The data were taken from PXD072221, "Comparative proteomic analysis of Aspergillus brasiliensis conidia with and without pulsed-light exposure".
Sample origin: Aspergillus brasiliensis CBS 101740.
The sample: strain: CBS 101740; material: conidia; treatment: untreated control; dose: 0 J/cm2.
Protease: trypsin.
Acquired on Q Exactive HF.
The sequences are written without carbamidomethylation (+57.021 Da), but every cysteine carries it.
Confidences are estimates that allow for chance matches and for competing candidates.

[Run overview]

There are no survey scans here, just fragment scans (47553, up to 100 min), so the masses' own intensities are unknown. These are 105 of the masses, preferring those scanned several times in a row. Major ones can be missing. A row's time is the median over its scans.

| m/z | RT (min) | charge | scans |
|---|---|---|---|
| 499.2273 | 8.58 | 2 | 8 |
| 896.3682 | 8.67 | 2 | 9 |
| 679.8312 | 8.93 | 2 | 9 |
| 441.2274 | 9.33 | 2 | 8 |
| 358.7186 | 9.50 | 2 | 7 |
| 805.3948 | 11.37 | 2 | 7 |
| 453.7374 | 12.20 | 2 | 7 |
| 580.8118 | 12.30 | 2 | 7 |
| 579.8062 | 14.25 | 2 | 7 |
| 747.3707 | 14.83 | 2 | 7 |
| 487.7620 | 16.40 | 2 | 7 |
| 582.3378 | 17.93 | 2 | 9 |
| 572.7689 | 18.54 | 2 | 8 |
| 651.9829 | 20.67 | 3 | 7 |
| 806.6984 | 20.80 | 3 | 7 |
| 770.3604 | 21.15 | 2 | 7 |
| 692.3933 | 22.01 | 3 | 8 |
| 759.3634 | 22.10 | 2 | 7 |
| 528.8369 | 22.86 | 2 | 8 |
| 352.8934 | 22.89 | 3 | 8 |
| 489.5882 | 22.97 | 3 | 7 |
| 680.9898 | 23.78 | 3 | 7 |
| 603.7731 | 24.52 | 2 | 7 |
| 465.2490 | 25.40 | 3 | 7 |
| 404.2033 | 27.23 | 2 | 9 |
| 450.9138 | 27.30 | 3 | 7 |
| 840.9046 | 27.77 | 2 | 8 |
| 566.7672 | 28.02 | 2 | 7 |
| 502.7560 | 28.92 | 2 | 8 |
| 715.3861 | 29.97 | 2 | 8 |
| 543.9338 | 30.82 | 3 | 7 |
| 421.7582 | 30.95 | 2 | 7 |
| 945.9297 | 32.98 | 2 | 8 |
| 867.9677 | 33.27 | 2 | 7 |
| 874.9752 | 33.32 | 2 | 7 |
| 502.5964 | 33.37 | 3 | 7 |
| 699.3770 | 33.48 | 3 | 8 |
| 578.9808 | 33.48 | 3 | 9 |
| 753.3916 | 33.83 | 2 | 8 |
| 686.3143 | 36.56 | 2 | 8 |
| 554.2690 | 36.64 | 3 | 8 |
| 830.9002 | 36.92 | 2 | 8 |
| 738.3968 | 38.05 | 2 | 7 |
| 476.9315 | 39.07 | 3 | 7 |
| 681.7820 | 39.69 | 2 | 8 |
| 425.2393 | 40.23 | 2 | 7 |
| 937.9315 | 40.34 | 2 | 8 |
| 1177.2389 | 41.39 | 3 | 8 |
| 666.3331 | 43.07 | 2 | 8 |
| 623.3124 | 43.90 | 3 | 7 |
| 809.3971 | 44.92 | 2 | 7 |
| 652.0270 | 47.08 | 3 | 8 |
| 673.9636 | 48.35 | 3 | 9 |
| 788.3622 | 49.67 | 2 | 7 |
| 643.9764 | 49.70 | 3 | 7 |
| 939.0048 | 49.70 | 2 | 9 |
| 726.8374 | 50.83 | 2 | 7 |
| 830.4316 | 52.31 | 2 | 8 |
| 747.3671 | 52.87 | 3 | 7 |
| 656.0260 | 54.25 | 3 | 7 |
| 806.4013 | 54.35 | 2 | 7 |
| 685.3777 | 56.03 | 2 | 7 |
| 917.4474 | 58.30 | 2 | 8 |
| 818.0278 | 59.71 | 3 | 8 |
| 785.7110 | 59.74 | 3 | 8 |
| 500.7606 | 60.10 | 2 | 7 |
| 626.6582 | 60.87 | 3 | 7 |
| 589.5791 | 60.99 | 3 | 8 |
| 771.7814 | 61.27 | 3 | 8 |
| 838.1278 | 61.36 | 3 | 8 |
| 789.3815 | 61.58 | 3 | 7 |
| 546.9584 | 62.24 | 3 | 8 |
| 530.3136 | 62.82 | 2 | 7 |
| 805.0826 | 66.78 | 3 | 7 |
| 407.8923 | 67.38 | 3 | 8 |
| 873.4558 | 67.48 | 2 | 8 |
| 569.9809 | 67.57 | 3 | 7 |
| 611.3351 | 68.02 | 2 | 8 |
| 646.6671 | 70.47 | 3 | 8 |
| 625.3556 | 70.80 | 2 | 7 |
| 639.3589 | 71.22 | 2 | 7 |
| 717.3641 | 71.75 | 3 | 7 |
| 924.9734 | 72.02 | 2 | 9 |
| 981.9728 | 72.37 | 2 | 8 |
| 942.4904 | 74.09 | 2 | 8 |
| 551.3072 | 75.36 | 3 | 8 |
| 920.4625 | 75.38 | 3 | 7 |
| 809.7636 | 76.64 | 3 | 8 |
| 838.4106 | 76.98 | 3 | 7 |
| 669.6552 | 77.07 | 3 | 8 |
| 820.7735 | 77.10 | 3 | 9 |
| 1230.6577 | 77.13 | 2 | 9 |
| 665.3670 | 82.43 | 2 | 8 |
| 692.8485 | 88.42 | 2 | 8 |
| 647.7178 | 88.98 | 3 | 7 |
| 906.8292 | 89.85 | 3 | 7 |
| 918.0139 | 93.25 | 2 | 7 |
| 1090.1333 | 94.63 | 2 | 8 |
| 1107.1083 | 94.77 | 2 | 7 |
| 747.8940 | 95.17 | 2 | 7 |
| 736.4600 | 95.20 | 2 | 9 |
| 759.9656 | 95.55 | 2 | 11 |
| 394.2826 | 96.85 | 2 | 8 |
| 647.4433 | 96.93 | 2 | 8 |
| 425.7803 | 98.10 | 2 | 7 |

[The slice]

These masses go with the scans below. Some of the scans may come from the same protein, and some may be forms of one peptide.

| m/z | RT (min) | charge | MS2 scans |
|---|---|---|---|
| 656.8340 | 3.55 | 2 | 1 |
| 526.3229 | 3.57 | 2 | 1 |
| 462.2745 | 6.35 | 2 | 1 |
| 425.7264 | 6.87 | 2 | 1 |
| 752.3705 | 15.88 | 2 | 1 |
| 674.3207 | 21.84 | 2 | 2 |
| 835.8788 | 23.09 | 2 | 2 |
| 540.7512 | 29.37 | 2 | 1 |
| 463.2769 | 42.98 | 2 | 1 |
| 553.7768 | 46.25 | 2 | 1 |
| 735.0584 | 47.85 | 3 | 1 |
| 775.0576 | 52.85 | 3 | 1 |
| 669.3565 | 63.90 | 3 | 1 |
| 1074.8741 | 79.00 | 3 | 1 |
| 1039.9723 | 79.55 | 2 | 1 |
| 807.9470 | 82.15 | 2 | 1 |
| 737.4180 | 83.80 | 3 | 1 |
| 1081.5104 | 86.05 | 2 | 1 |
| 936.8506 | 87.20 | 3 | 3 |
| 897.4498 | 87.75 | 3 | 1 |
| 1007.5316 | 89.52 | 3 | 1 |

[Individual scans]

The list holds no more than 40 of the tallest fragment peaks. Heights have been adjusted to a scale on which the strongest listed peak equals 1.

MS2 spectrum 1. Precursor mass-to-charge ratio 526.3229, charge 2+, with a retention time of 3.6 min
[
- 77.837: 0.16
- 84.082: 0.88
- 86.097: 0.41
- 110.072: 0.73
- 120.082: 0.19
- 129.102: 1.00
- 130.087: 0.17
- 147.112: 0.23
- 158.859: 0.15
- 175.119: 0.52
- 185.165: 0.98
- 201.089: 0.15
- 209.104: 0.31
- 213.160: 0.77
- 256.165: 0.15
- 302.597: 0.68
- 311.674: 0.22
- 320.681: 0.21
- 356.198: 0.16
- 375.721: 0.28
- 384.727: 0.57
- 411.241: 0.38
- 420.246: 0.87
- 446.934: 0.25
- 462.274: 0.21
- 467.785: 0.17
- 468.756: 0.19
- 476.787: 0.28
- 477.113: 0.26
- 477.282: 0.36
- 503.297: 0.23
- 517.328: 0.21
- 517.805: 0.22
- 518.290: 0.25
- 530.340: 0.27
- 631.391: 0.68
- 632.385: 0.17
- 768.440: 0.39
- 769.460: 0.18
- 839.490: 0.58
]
Fragment assignments:
  147.112 y1
  530.340 y4
  631.391 y5
  768.440 y6
  384.727 y6²⁺
  839.490 y7
  420.246 y7²⁺
  476.787 y8²⁺
  213.160 b2
  129.102 y1-H2O
  130.087 y1-NH3
  375.721 y6-H2O²⁺
  411.241 y7-H2O²⁺
  467.785 y8-H2O²⁺
  185.165 a2
  517.805 precursor-NH3²⁺
  209.104 internal AH
  84.082 Imm-K-NH3
  86.097 Imm-L/I
  110.072 Imm-H
Possible sequences: {"VLAHTQVRK": "99%"}
Protein: Large ribosomal subunit protein uL3 (ASPBRDRAFT_192519, A0A1L9UXM0)

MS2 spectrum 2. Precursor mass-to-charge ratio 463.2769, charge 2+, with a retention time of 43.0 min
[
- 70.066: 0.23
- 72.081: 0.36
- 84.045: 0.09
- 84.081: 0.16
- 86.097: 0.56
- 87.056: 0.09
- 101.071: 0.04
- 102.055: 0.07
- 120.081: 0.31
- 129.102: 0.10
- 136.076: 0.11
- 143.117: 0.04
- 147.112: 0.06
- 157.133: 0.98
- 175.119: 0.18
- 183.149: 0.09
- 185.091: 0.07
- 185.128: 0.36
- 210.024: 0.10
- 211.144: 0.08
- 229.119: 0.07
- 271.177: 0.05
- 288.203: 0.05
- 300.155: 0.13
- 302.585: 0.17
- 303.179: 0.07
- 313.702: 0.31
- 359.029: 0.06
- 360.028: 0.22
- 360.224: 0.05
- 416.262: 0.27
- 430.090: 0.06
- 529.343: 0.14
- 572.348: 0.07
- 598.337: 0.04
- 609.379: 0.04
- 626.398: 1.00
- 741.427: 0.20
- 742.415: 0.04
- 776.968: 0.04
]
Fragment assignments:
  175.119 y1
  303.179 y2
  416.262 y3
  529.343 y4
  626.398 y5
  313.702 y5²⁺
  741.427 y6
  185.128 b2
  300.155 b3
  609.379 y5-NH3
  157.133 a2
  183.149 internal PL-CO
  211.144 internal PL
  229.119 internal LD
  70.066 Imm-P
  84.045 Imm-Q-NH3
  86.097 Imm-L/I
  101.071 Imm-Q
Possible sequences: {"ALDPLLQR": "99%"}
Protein: glutamate--tRNA ligase (ASPBRDRAFT_157151, A0A1L9UCD9)

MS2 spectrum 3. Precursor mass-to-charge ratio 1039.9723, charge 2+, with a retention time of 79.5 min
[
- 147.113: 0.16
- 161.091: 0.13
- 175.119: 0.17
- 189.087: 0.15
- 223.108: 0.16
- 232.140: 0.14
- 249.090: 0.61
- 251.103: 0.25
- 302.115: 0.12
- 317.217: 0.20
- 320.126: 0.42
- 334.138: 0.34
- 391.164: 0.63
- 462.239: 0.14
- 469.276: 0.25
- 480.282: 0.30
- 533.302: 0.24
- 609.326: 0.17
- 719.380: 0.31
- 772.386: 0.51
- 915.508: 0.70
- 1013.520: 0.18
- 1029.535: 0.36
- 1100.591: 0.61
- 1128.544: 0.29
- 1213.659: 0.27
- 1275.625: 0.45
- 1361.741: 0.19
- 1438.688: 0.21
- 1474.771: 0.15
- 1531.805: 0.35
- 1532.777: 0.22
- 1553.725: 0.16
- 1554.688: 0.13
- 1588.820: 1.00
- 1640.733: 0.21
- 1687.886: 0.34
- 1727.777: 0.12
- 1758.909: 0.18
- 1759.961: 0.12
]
Fragment assignments:
  147.113 y1
  317.217 y3
  480.282 y4
  609.326 y5
  772.386 y6
  1013.520 y8
  1128.544 y9
  1275.625 y10
  1438.688 y11
  1553.725 y12
  1640.733 y13
  1727.777 y14
  189.087 b2
  334.138 b3-H2O
  161.091 a2
  391.164 internal FDQ
Possible sequences: {"TSYSSDYFDQIYEYGLK": "90%"}
Protein: glutamate--tRNA ligase (ASPBRDRAFT_157151, A0A1L9UCD9)

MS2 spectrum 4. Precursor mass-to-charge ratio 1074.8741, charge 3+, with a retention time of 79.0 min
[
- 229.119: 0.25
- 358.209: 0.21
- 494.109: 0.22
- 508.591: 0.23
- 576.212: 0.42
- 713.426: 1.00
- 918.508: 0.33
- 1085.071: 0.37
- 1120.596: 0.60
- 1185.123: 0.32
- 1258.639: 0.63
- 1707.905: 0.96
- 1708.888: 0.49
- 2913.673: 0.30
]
Fragment assignments:
  713.426 y7
  1707.905 y16
  918.508 y17²⁺
  1085.071 y20²⁺
  1120.596 y21²⁺
  1185.123 y22²⁺
  1258.639 y23²⁺
  576.212 b5-H2O
Possible sequences: {"ELM(+15.99)M(+15.99)GIFEAGFEKPSPIQEETIPVALTGR": "90%"}
Protein: RNA helicase (ASPBRDRAFT_112213, A0A1L9V395)

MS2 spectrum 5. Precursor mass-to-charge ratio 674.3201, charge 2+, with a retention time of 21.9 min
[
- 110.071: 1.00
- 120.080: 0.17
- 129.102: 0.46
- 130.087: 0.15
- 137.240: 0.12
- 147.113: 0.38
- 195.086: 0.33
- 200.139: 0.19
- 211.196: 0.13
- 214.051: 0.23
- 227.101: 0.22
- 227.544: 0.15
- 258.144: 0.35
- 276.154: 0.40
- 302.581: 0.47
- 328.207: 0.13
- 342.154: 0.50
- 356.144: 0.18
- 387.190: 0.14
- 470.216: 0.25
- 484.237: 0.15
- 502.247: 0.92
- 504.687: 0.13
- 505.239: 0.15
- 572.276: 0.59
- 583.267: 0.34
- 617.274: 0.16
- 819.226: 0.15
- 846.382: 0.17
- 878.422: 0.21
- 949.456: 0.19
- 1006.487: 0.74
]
Fragment assignments:
  147.113 y1
  276.154 y2
  502.247 y4
  878.422 y7
  949.456 y8
  1006.487 y9
  572.276 y10²⁺
  342.154 b3
  470.216 b5
  617.274 b6
  846.382 b8
  129.102 y1-H2O
  130.087 y1-NH3
  258.144 y2-H2O
  387.190 y3-H2O
  484.237 y4-H2O
  195.086 internal GH
  227.101 internal PE
  356.144 internal PEE
  110.071 Imm-H
  120.080 Imm-F
Possible sequences: {"FGHGAFQTPEEK": "99%"}
Protein: Large ribosomal subunit protein uL3 (ASPBRDRAFT_192519, A0A1L9UXM0)

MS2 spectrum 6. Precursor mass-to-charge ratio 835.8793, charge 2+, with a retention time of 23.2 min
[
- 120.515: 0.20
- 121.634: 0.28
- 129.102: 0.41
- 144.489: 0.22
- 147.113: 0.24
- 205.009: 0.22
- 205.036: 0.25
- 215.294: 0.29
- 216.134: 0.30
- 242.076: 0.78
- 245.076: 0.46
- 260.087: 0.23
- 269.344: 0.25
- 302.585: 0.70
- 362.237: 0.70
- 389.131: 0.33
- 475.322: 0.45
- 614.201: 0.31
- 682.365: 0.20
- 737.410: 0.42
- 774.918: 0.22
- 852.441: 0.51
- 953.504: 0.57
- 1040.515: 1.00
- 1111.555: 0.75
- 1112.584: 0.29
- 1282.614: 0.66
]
Fragment assignments:
  147.113 y1
  362.237 y3
  475.322 y4
  737.410 y6
  852.441 y7
  953.504 y8
  1040.515 y9
  1111.555 y10
  1282.614 y12
  260.087 b3
  389.131 b4
  129.102 y1-H2O
  242.076 b3-H2O
  614.201 b7-NH3
  216.134 internal SK
  245.076 internal DE
Possible sequences: {"GSDEGNASTDFDISKK": "99%"}
Protein: Large ribosomal subunit protein uL3 (ASPBRDRAFT_192519, A0A1L9UXM0)

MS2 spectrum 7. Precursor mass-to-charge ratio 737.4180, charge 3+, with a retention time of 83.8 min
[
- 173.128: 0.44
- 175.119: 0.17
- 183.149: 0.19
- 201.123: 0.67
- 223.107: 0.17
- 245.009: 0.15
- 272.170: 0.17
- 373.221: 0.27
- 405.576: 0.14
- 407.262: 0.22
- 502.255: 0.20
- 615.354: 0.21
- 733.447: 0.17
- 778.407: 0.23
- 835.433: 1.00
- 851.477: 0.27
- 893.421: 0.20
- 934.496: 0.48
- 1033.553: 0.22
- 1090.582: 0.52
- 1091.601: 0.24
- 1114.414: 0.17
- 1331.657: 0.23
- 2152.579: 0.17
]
Fragment assignments:
  175.119 y1
  272.170 y2
  373.221 y3
  502.255 y4
  615.354 y5
  778.407 y6
  835.433 y7
  934.496 y8
  1033.553 y9
  1090.582 y10
  201.123 b2
  851.477 b8
  173.128 a2
  407.262 internal PPLV
Possible sequences: {"TVIETPPLVAVGVVGYIETPR": "99%"}
Protein: Large ribosomal subunit protein uL3 (ASPBRDRAFT_192519, A0A1L9UXM0)

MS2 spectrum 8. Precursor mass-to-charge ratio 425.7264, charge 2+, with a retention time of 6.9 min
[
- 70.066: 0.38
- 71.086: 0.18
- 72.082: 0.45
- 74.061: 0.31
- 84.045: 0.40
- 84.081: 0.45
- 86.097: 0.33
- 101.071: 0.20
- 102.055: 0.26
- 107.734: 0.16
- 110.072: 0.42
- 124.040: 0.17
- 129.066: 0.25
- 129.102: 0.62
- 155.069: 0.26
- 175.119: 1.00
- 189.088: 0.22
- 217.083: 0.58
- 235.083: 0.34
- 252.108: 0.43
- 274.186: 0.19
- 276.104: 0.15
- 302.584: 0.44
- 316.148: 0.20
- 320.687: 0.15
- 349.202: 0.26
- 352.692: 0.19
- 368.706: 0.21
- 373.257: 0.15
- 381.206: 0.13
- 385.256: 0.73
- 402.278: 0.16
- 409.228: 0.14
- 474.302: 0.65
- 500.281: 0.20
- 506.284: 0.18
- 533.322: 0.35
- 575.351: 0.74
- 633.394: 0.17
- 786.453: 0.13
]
Fragment assignments:
  175.119 y1
  274.186 y2
  373.257 y3
  474.302 y4
  575.351 y5
  129.066 b2
  276.104 b3
  352.692 y6-H2O²⁺
  381.206 y7-H2O²⁺
  101.071 a2
  72.082 Imm-V
  74.061 Imm-T
Possible sequences: {"AGM(+15.99)TTVVR": "99%"}
Protein: Large ribosomal subunit protein uL3 (ASPBRDRAFT_192519, A0A1L9UXM0)

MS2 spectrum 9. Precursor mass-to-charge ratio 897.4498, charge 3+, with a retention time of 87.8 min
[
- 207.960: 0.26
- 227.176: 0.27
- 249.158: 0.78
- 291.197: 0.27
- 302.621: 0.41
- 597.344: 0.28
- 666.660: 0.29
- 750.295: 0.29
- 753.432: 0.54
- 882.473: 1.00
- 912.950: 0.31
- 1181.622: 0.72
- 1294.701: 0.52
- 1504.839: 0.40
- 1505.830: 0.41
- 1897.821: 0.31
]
Fragment assignments:
  597.344 y5
  753.432 y7
  882.473 y8
  1181.622 y11
  1294.701 y12
  1504.839 y14
  912.950 y16²⁺
  249.158 a2
  227.176 internal IL
  1505.830 y14 13C
Possible sequences: {"IYPTYDLCCPILDAIEGVTHALR": "90%"}
Protein: glutamate--tRNA ligase (ASPBRDRAFT_157151, A0A1L9UCD9)

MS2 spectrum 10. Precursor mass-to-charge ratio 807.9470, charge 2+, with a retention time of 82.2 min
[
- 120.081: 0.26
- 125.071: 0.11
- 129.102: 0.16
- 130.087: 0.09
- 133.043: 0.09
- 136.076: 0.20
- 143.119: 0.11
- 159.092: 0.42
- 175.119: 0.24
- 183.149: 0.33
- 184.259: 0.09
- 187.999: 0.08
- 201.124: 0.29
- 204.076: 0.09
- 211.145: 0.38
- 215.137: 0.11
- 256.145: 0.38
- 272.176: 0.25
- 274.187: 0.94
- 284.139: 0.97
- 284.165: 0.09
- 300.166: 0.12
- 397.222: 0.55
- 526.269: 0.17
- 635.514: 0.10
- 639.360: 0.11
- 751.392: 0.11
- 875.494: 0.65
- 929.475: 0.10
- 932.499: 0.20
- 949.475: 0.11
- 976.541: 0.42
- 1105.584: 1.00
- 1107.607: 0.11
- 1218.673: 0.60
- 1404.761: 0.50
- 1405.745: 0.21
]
Fragment assignments:
  175.119 y1
  274.187 y2
  875.494 y7
  976.541 y8
  1105.584 y9
  1218.673 y10
  1404.761 y11
  751.392 y12²⁺
  211.145 b2
  397.222 b3
  639.360 b5
  183.149 a2
  256.145 internal PW-CO
  284.139 internal PW
  526.269 internal PWIE
  136.076 Imm-Y
  159.092 Imm-W
Possible sequences: {"IPWIETPIIYDVR": "99%"}
Protein: Prohibitin (ASPBRDRAFT_47879, A0A1L9U6N9)

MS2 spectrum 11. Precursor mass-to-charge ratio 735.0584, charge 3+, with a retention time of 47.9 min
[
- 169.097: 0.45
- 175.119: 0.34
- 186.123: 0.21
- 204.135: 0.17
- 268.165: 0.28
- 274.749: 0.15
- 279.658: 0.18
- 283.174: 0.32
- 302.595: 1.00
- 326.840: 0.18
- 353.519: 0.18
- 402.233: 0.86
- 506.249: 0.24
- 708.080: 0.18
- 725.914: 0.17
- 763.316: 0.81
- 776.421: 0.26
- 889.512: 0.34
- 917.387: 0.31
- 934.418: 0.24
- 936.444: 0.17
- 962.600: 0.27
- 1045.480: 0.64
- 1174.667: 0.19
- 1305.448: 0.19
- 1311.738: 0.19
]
Fragment assignments:
  204.135 y2
  402.233 y4
  776.421 y7
  889.512 y8
  763.316 b6
  917.387 b8
  1045.480 b9
  186.123 y2-H2O
  268.165 internal PAV
  283.174 internal PGK
Possible sequences: {"CDRPYAPGKPAVLFNIPTGK isolated at M+2": "90%"}
Protein: glutamate--tRNA ligase (ASPBRDRAFT_157151, A0A1L9UCD9)

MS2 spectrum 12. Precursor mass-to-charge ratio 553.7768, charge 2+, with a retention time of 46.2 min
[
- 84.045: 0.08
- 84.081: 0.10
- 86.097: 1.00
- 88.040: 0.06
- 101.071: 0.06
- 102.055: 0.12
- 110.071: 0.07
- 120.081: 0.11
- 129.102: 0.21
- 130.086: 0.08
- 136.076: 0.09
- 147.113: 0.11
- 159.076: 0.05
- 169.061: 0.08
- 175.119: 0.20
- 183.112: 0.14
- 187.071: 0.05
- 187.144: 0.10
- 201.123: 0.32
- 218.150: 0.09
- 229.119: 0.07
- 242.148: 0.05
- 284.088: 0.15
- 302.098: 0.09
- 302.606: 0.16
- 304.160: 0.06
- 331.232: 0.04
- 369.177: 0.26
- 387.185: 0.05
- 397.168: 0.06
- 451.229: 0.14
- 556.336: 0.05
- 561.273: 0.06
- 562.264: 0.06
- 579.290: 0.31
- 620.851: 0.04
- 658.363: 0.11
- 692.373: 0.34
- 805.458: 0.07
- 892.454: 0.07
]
Fragment assignments:
  175.119 y1
  304.160 y2
  451.229 y3
  579.290 y4
  692.373 y5
  805.458 y6
  187.071 b2
  302.098 b3
  561.273 y4-H2O
  562.264 y4-NH3
  169.061 b2-H2O
  284.088 b3-H2O
  397.168 b4-H2O
  102.055 a1
  159.076 a2
  201.123 internal DI-CO
  229.119 internal DI
  242.148 internal IQ
  84.045 Imm-E-H2O
  86.097 Imm-L/I
  88.040 Imm-D
  101.071 Imm-Q
  120.081 Imm-F
Possible sequences: {"EGDIIQFER": "99%"}
Protein: glutamate--tRNA ligase (ASPBRDRAFT_157151, A0A1L9UCD9)

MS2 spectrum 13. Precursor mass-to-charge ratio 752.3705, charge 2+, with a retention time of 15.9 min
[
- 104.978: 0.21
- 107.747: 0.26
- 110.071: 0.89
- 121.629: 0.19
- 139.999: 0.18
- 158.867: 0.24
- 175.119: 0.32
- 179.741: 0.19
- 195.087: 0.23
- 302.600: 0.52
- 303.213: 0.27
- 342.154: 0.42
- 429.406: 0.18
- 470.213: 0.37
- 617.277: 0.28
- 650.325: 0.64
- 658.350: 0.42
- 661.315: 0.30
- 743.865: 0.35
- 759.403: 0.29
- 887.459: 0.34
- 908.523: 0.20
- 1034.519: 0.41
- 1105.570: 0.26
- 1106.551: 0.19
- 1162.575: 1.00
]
Against scan 5, the neutral mass is about 156.10 Da heavier. Recurring here: scan 5's b3, b5 and b6. Moved by the same mass: scan 5's y1 to 303.213 (y2 here), y4 to 658.350 (y5 here), y7 to 1034.519 (y8 here), y8 to 1105.570 (y9 here), y9 to 1162.575 (y10 here).
Fragment assignments:
  175.119 y1
  303.213 y2
  658.350 y5
  759.403 y6
  887.459 y7
  1034.519 y8
  1105.570 y9
  1162.575 y10
  650.325 y11²⁺
  342.154 b3
  470.213 b5
  617.277 b6
  743.865 precursor-NH3²⁺
  195.087 internal GH
  110.071 Imm-H
Possible sequences: {"FGHGAFQTPEEKR": "99%"}
Protein: Large ribosomal subunit protein uL3 (ASPBRDRAFT_192519, A0A1L9UXM0)

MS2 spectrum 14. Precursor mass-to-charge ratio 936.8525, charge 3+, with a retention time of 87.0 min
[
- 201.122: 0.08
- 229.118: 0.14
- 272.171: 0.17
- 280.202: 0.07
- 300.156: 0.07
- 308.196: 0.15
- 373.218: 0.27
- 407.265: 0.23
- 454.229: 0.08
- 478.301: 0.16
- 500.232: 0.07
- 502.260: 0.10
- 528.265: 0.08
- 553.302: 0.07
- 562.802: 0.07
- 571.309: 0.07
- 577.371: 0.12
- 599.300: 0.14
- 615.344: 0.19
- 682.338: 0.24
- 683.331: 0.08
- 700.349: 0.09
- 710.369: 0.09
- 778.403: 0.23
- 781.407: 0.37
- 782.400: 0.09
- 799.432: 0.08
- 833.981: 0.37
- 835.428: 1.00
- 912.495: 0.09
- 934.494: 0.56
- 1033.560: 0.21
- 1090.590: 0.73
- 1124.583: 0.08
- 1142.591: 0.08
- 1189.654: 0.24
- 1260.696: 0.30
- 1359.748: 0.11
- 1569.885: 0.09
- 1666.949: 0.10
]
Compared with scan 7, the neutral mass is about 598.30 Da heavier. Shared peaks include scan 7's y3, y4, y5, y6, y7, y8, y9 and y10.
Fragment assignments:
  272.171 y2
  373.218 y3
  502.260 y4
  615.344 y5
  778.403 y6
  835.428 y7
  934.494 y8
  1033.560 y9
  1090.590 y10
  1189.654 y11
  1260.696 y12
  1359.748 y13
  1569.885 y15
  1666.949 y16
  833.981 y16²⁺
  229.118 b2
  528.265 b5
  599.300 b6
  700.349 b7
  912.495 b9
  1142.591 b11
  682.338 b7-H2O
  781.407 b8-H2O
  1124.583 b11-H2O
  201.122 a2
  571.309 a6
  300.156 internal VEA
  308.196 internal PPL
  407.265 internal PPLV
  478.301 internal PPLVA
  577.371 internal PPLVAV
Possible sequences: {"EVVEAATVIETPPLVAVGVVGYIETPR": "99%"}
Protein: Large ribosomal subunit protein uL3 (ASPBRDRAFT_192519, A0A1L9UXM0)

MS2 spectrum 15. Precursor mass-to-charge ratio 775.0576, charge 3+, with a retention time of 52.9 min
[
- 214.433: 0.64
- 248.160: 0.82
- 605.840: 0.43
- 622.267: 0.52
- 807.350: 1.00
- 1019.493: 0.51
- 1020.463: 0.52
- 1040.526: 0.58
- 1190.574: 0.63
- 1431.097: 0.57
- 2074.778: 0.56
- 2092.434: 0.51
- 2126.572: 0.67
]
Fragment assignments:
  248.160 y2
  622.267 y6
  807.350 y8
  1020.463 y10
  1190.574 y12
  1040.526 y20²⁺
Possible sequences: {"NKLYLDSQGLGLNVNAGSDDTK isolated at M+1": "85%"}
Protein: Prohibitin (ASPBRDRAFT_47879, A0A1L9U6N9)

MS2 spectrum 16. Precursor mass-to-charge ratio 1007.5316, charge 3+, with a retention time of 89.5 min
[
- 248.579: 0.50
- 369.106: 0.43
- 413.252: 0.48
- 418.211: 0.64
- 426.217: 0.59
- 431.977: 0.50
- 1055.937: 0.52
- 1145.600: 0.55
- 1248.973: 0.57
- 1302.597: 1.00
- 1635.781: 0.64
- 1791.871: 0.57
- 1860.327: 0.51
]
Fragment assignments:
  426.217 y4
  1302.597 y12
  1635.781 y15
  1791.871 y17
Possible sequences: {"AGM(+15.99)GLATLLLTGLGVYAVSNSLFNVDGGHR isolated at M+1": "60%"}
Protein: Prohibitin (ASPBRDRAFT_47879, A0A1L9U6N9), if the peptide is right

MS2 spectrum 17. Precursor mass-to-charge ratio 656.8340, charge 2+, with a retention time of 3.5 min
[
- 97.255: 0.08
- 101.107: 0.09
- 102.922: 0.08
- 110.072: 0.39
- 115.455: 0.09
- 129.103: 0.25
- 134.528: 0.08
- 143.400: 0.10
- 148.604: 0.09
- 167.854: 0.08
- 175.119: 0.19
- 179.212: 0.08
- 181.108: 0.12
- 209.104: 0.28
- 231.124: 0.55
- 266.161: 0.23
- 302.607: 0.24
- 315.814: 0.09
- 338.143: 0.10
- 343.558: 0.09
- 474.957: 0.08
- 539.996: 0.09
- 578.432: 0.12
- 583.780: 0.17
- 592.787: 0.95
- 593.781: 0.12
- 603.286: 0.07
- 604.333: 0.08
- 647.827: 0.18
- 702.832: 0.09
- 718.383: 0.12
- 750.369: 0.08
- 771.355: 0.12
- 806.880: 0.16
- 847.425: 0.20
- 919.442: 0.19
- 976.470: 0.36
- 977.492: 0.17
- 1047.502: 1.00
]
Fragment assignments:
  175.119 y1
  718.383 y7
  847.425 y8
  976.470 y9
  1047.502 y10
  592.787 y11²⁺
  266.161 b2
  583.780 y11-H2O²⁺
  101.107 a1
  647.827 precursor-H2O²⁺
  181.108 internal HA-CO
  209.104 internal HA
  338.143 internal HAE
  110.072 Imm-H
Possible sequences: {"KHAEENGASITR": "99%"}
Protein: Large ribosomal subunit protein uL3 (ASPBRDRAFT_192519, A0A1L9UXM0)

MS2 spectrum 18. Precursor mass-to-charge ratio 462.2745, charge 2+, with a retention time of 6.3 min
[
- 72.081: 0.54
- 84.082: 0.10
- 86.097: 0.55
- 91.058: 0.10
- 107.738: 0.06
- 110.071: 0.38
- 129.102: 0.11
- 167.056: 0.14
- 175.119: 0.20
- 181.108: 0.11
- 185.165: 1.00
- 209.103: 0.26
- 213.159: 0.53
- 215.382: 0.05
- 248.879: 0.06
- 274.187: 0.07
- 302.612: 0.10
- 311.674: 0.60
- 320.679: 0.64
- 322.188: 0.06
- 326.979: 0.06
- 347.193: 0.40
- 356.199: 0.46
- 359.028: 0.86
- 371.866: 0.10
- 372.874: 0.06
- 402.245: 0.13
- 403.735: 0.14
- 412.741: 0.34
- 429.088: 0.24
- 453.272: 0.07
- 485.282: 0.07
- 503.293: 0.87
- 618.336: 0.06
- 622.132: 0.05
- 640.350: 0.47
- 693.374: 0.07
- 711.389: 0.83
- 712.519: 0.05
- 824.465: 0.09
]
Against scan 1, this peptide measures about 128.10 Da lighter. Recurring here: that scan's b2. Moved by the same mass, divided by the ion's charge: scan 1's y4 to 402.245 (y3 here), y5 to 503.293 (y4 here), y6 to 640.350 (y5 here), y6²⁺ to 320.679 (y5²⁺ here), y7 to 711.389 (y6 here).
Fragment assignments:
  175.119 y1
  274.187 y2
  402.245 y3
  503.293 y4
  640.350 y5
  320.679 y5²⁺
  711.389 y6
  356.199 y6²⁺
  824.465 y7
  412.741 y7²⁺
  213.159 b2
  485.282 y4-H2O
  311.674 y5-H2O²⁺
  693.374 y6-H2O
  347.193 y6-H2O²⁺
  403.735 y7-H2O²⁺
  185.165 a2
  453.272 precursor-H2O²⁺
  181.108 internal AH-CO
  209.103 internal AH
  322.188 internal LAH
  72.081 Imm-V
  86.097 Imm-L/I
  110.071 Imm-H
Possible sequences: {"VLAHTQVR": "99%"}
Protein: Large ribosomal subunit protein uL3 (ASPBRDRAFT_192519, A0A1L9UXM0)

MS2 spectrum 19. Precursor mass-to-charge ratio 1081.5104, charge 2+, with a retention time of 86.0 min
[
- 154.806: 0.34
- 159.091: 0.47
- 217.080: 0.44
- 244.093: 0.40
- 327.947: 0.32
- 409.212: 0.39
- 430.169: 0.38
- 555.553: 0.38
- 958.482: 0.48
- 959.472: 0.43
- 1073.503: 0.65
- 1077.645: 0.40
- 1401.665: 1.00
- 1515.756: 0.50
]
Fragment assignments:
  409.212 y3
  958.482 y8
  1073.503 y9
  1401.665 y12
  217.080 b2
  244.093 internal EN
  430.169 internal NEW
  159.091 Imm-W
Possible sequences: {"SENEWLSQLDSFTTLDFK isolated at M+2": "75%", "SEN(+0.98)EWLSQLDSFTTLDFK isolated at M+1": "10%"}
Protein: glutamate--tRNA ligase (ASPBRDRAFT_157151, A0A1L9UCD9)

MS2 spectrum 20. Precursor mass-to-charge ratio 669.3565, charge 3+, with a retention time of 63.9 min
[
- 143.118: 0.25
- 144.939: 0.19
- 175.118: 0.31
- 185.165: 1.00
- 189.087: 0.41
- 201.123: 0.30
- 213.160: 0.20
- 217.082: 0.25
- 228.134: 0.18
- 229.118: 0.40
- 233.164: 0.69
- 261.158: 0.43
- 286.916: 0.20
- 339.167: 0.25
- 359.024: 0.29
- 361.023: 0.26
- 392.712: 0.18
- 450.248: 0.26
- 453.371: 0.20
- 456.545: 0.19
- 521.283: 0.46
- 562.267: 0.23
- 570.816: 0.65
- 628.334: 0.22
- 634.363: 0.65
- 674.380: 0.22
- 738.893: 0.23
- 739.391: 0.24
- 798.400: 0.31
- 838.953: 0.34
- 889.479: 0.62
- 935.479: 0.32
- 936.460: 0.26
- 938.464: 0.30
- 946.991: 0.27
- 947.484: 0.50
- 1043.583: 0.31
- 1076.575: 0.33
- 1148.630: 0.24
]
Fragment assignments:
  175.118 y1
  450.248 y3
  521.283 y4
  634.363 y5
  738.893 y12²⁺
  838.953 y14²⁺
  889.479 y15²⁺
  946.991 y16²⁺
  229.118 b2
  201.123 a2
  739.391 y12²⁺ 13C
  947.484 y16²⁺ 13C
Possible sequences: {"LDTTVIRDEDTIIAFQR": "99%"}
Protein: Lipoyl-binding domain-containing protein (ASPBRDRAFT_42219, A0A1L9ULN3)

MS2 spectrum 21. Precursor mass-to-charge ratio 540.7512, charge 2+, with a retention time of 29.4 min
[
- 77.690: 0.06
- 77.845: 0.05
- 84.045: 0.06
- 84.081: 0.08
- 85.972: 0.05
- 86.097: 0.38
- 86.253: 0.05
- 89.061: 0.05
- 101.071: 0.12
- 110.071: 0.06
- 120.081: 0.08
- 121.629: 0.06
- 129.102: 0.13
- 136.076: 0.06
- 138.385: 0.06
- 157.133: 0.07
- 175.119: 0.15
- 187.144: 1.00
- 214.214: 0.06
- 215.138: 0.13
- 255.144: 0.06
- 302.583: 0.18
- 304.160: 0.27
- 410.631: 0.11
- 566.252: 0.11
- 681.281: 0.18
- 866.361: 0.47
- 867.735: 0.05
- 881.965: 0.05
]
Fragment assignments:
  175.119 y1
  304.160 y2
  566.252 y4
  681.281 y5
  866.361 y7
  215.138 b2
  187.144 a2
  84.045 Imm-E-H2O
  86.097 Imm-L/I
  101.071 Imm-Q
  120.081 Imm-F
Possible sequences: {"TLGQDFDER": "99%"}
Protein: Prohibitin (ASPBRDRAFT_47879, A0A1L9U6N9)

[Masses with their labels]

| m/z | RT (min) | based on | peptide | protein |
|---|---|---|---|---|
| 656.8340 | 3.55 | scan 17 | KHAEENGASITR | Large ribosomal subunit protein uL3 (A0A1L9UXM0) |
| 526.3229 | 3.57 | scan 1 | VLAHTQVRK | Large ribosomal subunit protein uL3 (A0A1L9UXM0) |
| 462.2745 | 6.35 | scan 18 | VLAHTQVR | Large ribosomal subunit protein uL3 (A0A1L9UXM0) |
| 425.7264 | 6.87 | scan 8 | AGM(+15.99)TTVVR | Large ribosomal subunit protein uL3 (A0A1L9UXM0) |
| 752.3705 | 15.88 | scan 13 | FGHGAFQTPEEKR | Large ribosomal subunit protein uL3 (A0A1L9UXM0) |
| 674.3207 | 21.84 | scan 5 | FGHGAFQTPEEK | Large ribosomal subunit protein uL3 (A0A1L9UXM0) |
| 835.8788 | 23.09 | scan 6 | GSDEGNASTDFDISKK | Large ribosomal subunit protein uL3 (A0A1L9UXM0) |
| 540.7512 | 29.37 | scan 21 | TLGQDFDER | Prohibitin (A0A1L9U6N9) |
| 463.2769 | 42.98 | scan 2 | ALDPLLQR | glutamate--tRNA ligase (A0A1L9UCD9) |
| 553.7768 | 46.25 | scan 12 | EGDIIQFER | glutamate--tRNA ligase (A0A1L9UCD9) |
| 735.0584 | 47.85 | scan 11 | CDRPYAPGKPAVLFNIPTGK isolated at M+2 | glutamate--tRNA ligase (A0A1L9UCD9) |
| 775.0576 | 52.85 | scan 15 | NKLYLDSQGLGLNVNAGSDDTK isolated at M+1 | Prohibitin (A0A1L9U6N9) |
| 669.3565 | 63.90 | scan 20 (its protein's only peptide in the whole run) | LDTTVIRDEDTIIAFQR | Lipoyl-binding domain-containing protein (A0A1L9ULN3) (rests on one peptide) |
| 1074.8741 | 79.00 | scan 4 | ELM(+15.99)M(+15.99)GIFEAGFEKPSPIQEETIPVALTGR | RNA helicase (A0A1L9V395) |
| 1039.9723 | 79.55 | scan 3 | TSYSSDYFDQIYEYGLK | glutamate--tRNA ligase (A0A1L9UCD9) |
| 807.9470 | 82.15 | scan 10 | IPWIETPIIYDVR | Prohibitin (A0A1L9U6N9) |
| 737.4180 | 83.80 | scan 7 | TVIETPPLVAVGVVGYIETPR | Large ribosomal subunit protein uL3 (A0A1L9UXM0) |
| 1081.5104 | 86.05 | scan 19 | SENEWLSQLDSFTTLDFK isolated at M+2 (uncertain) | glutamate--tRNA ligase (A0A1L9UCD9) |
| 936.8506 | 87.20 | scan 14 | EVVEAATVIETPPLVAVGVVGYIETPR | Large ribosomal subunit protein uL3 (A0A1L9UXM0) |
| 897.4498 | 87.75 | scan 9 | IYPTYDLCCPILDAIEGVTHALR | glutamate--tRNA ligase (A0A1L9UCD9) |
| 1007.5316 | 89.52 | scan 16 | AGM(+15.99)GLATLLLTGLGVYAVSNSLFNVDGGHR isolated at M+1 (uncertain) | Prohibitin (A0A1L9U6N9), if the peptide is right |

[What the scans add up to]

- Scans 1, 5, 6, 7, 8, 13, 14, 17 and 18: 9 peptides of Large ribosomal subunit protein uL3 (ASPBRDRAFT_192519, A0A1L9UXM0). These scans cover residues 76-83, 96-122, 161-172, 186-194, 314-329 and 391-403 of its 417 residues.
- Scans 2, 3, 9, 11, 12 and 19: 6 peptides of glutamate--tRNA ligase (ASPBRDRAFT_157151, A0A1L9UCD9). These scans cover residues 88-113, 277-293, 384-406, 676-684 and 690-709 of its 712 residues.
- Scans 10, 15 and 21: 3 peptides of Prohibitin (ASPBRDRAFT_47879, A0A1L9U6N9). These scans cover residues 86-98, 137-145 and 285-306 of its 306 residues. Scan 16 may belong here too.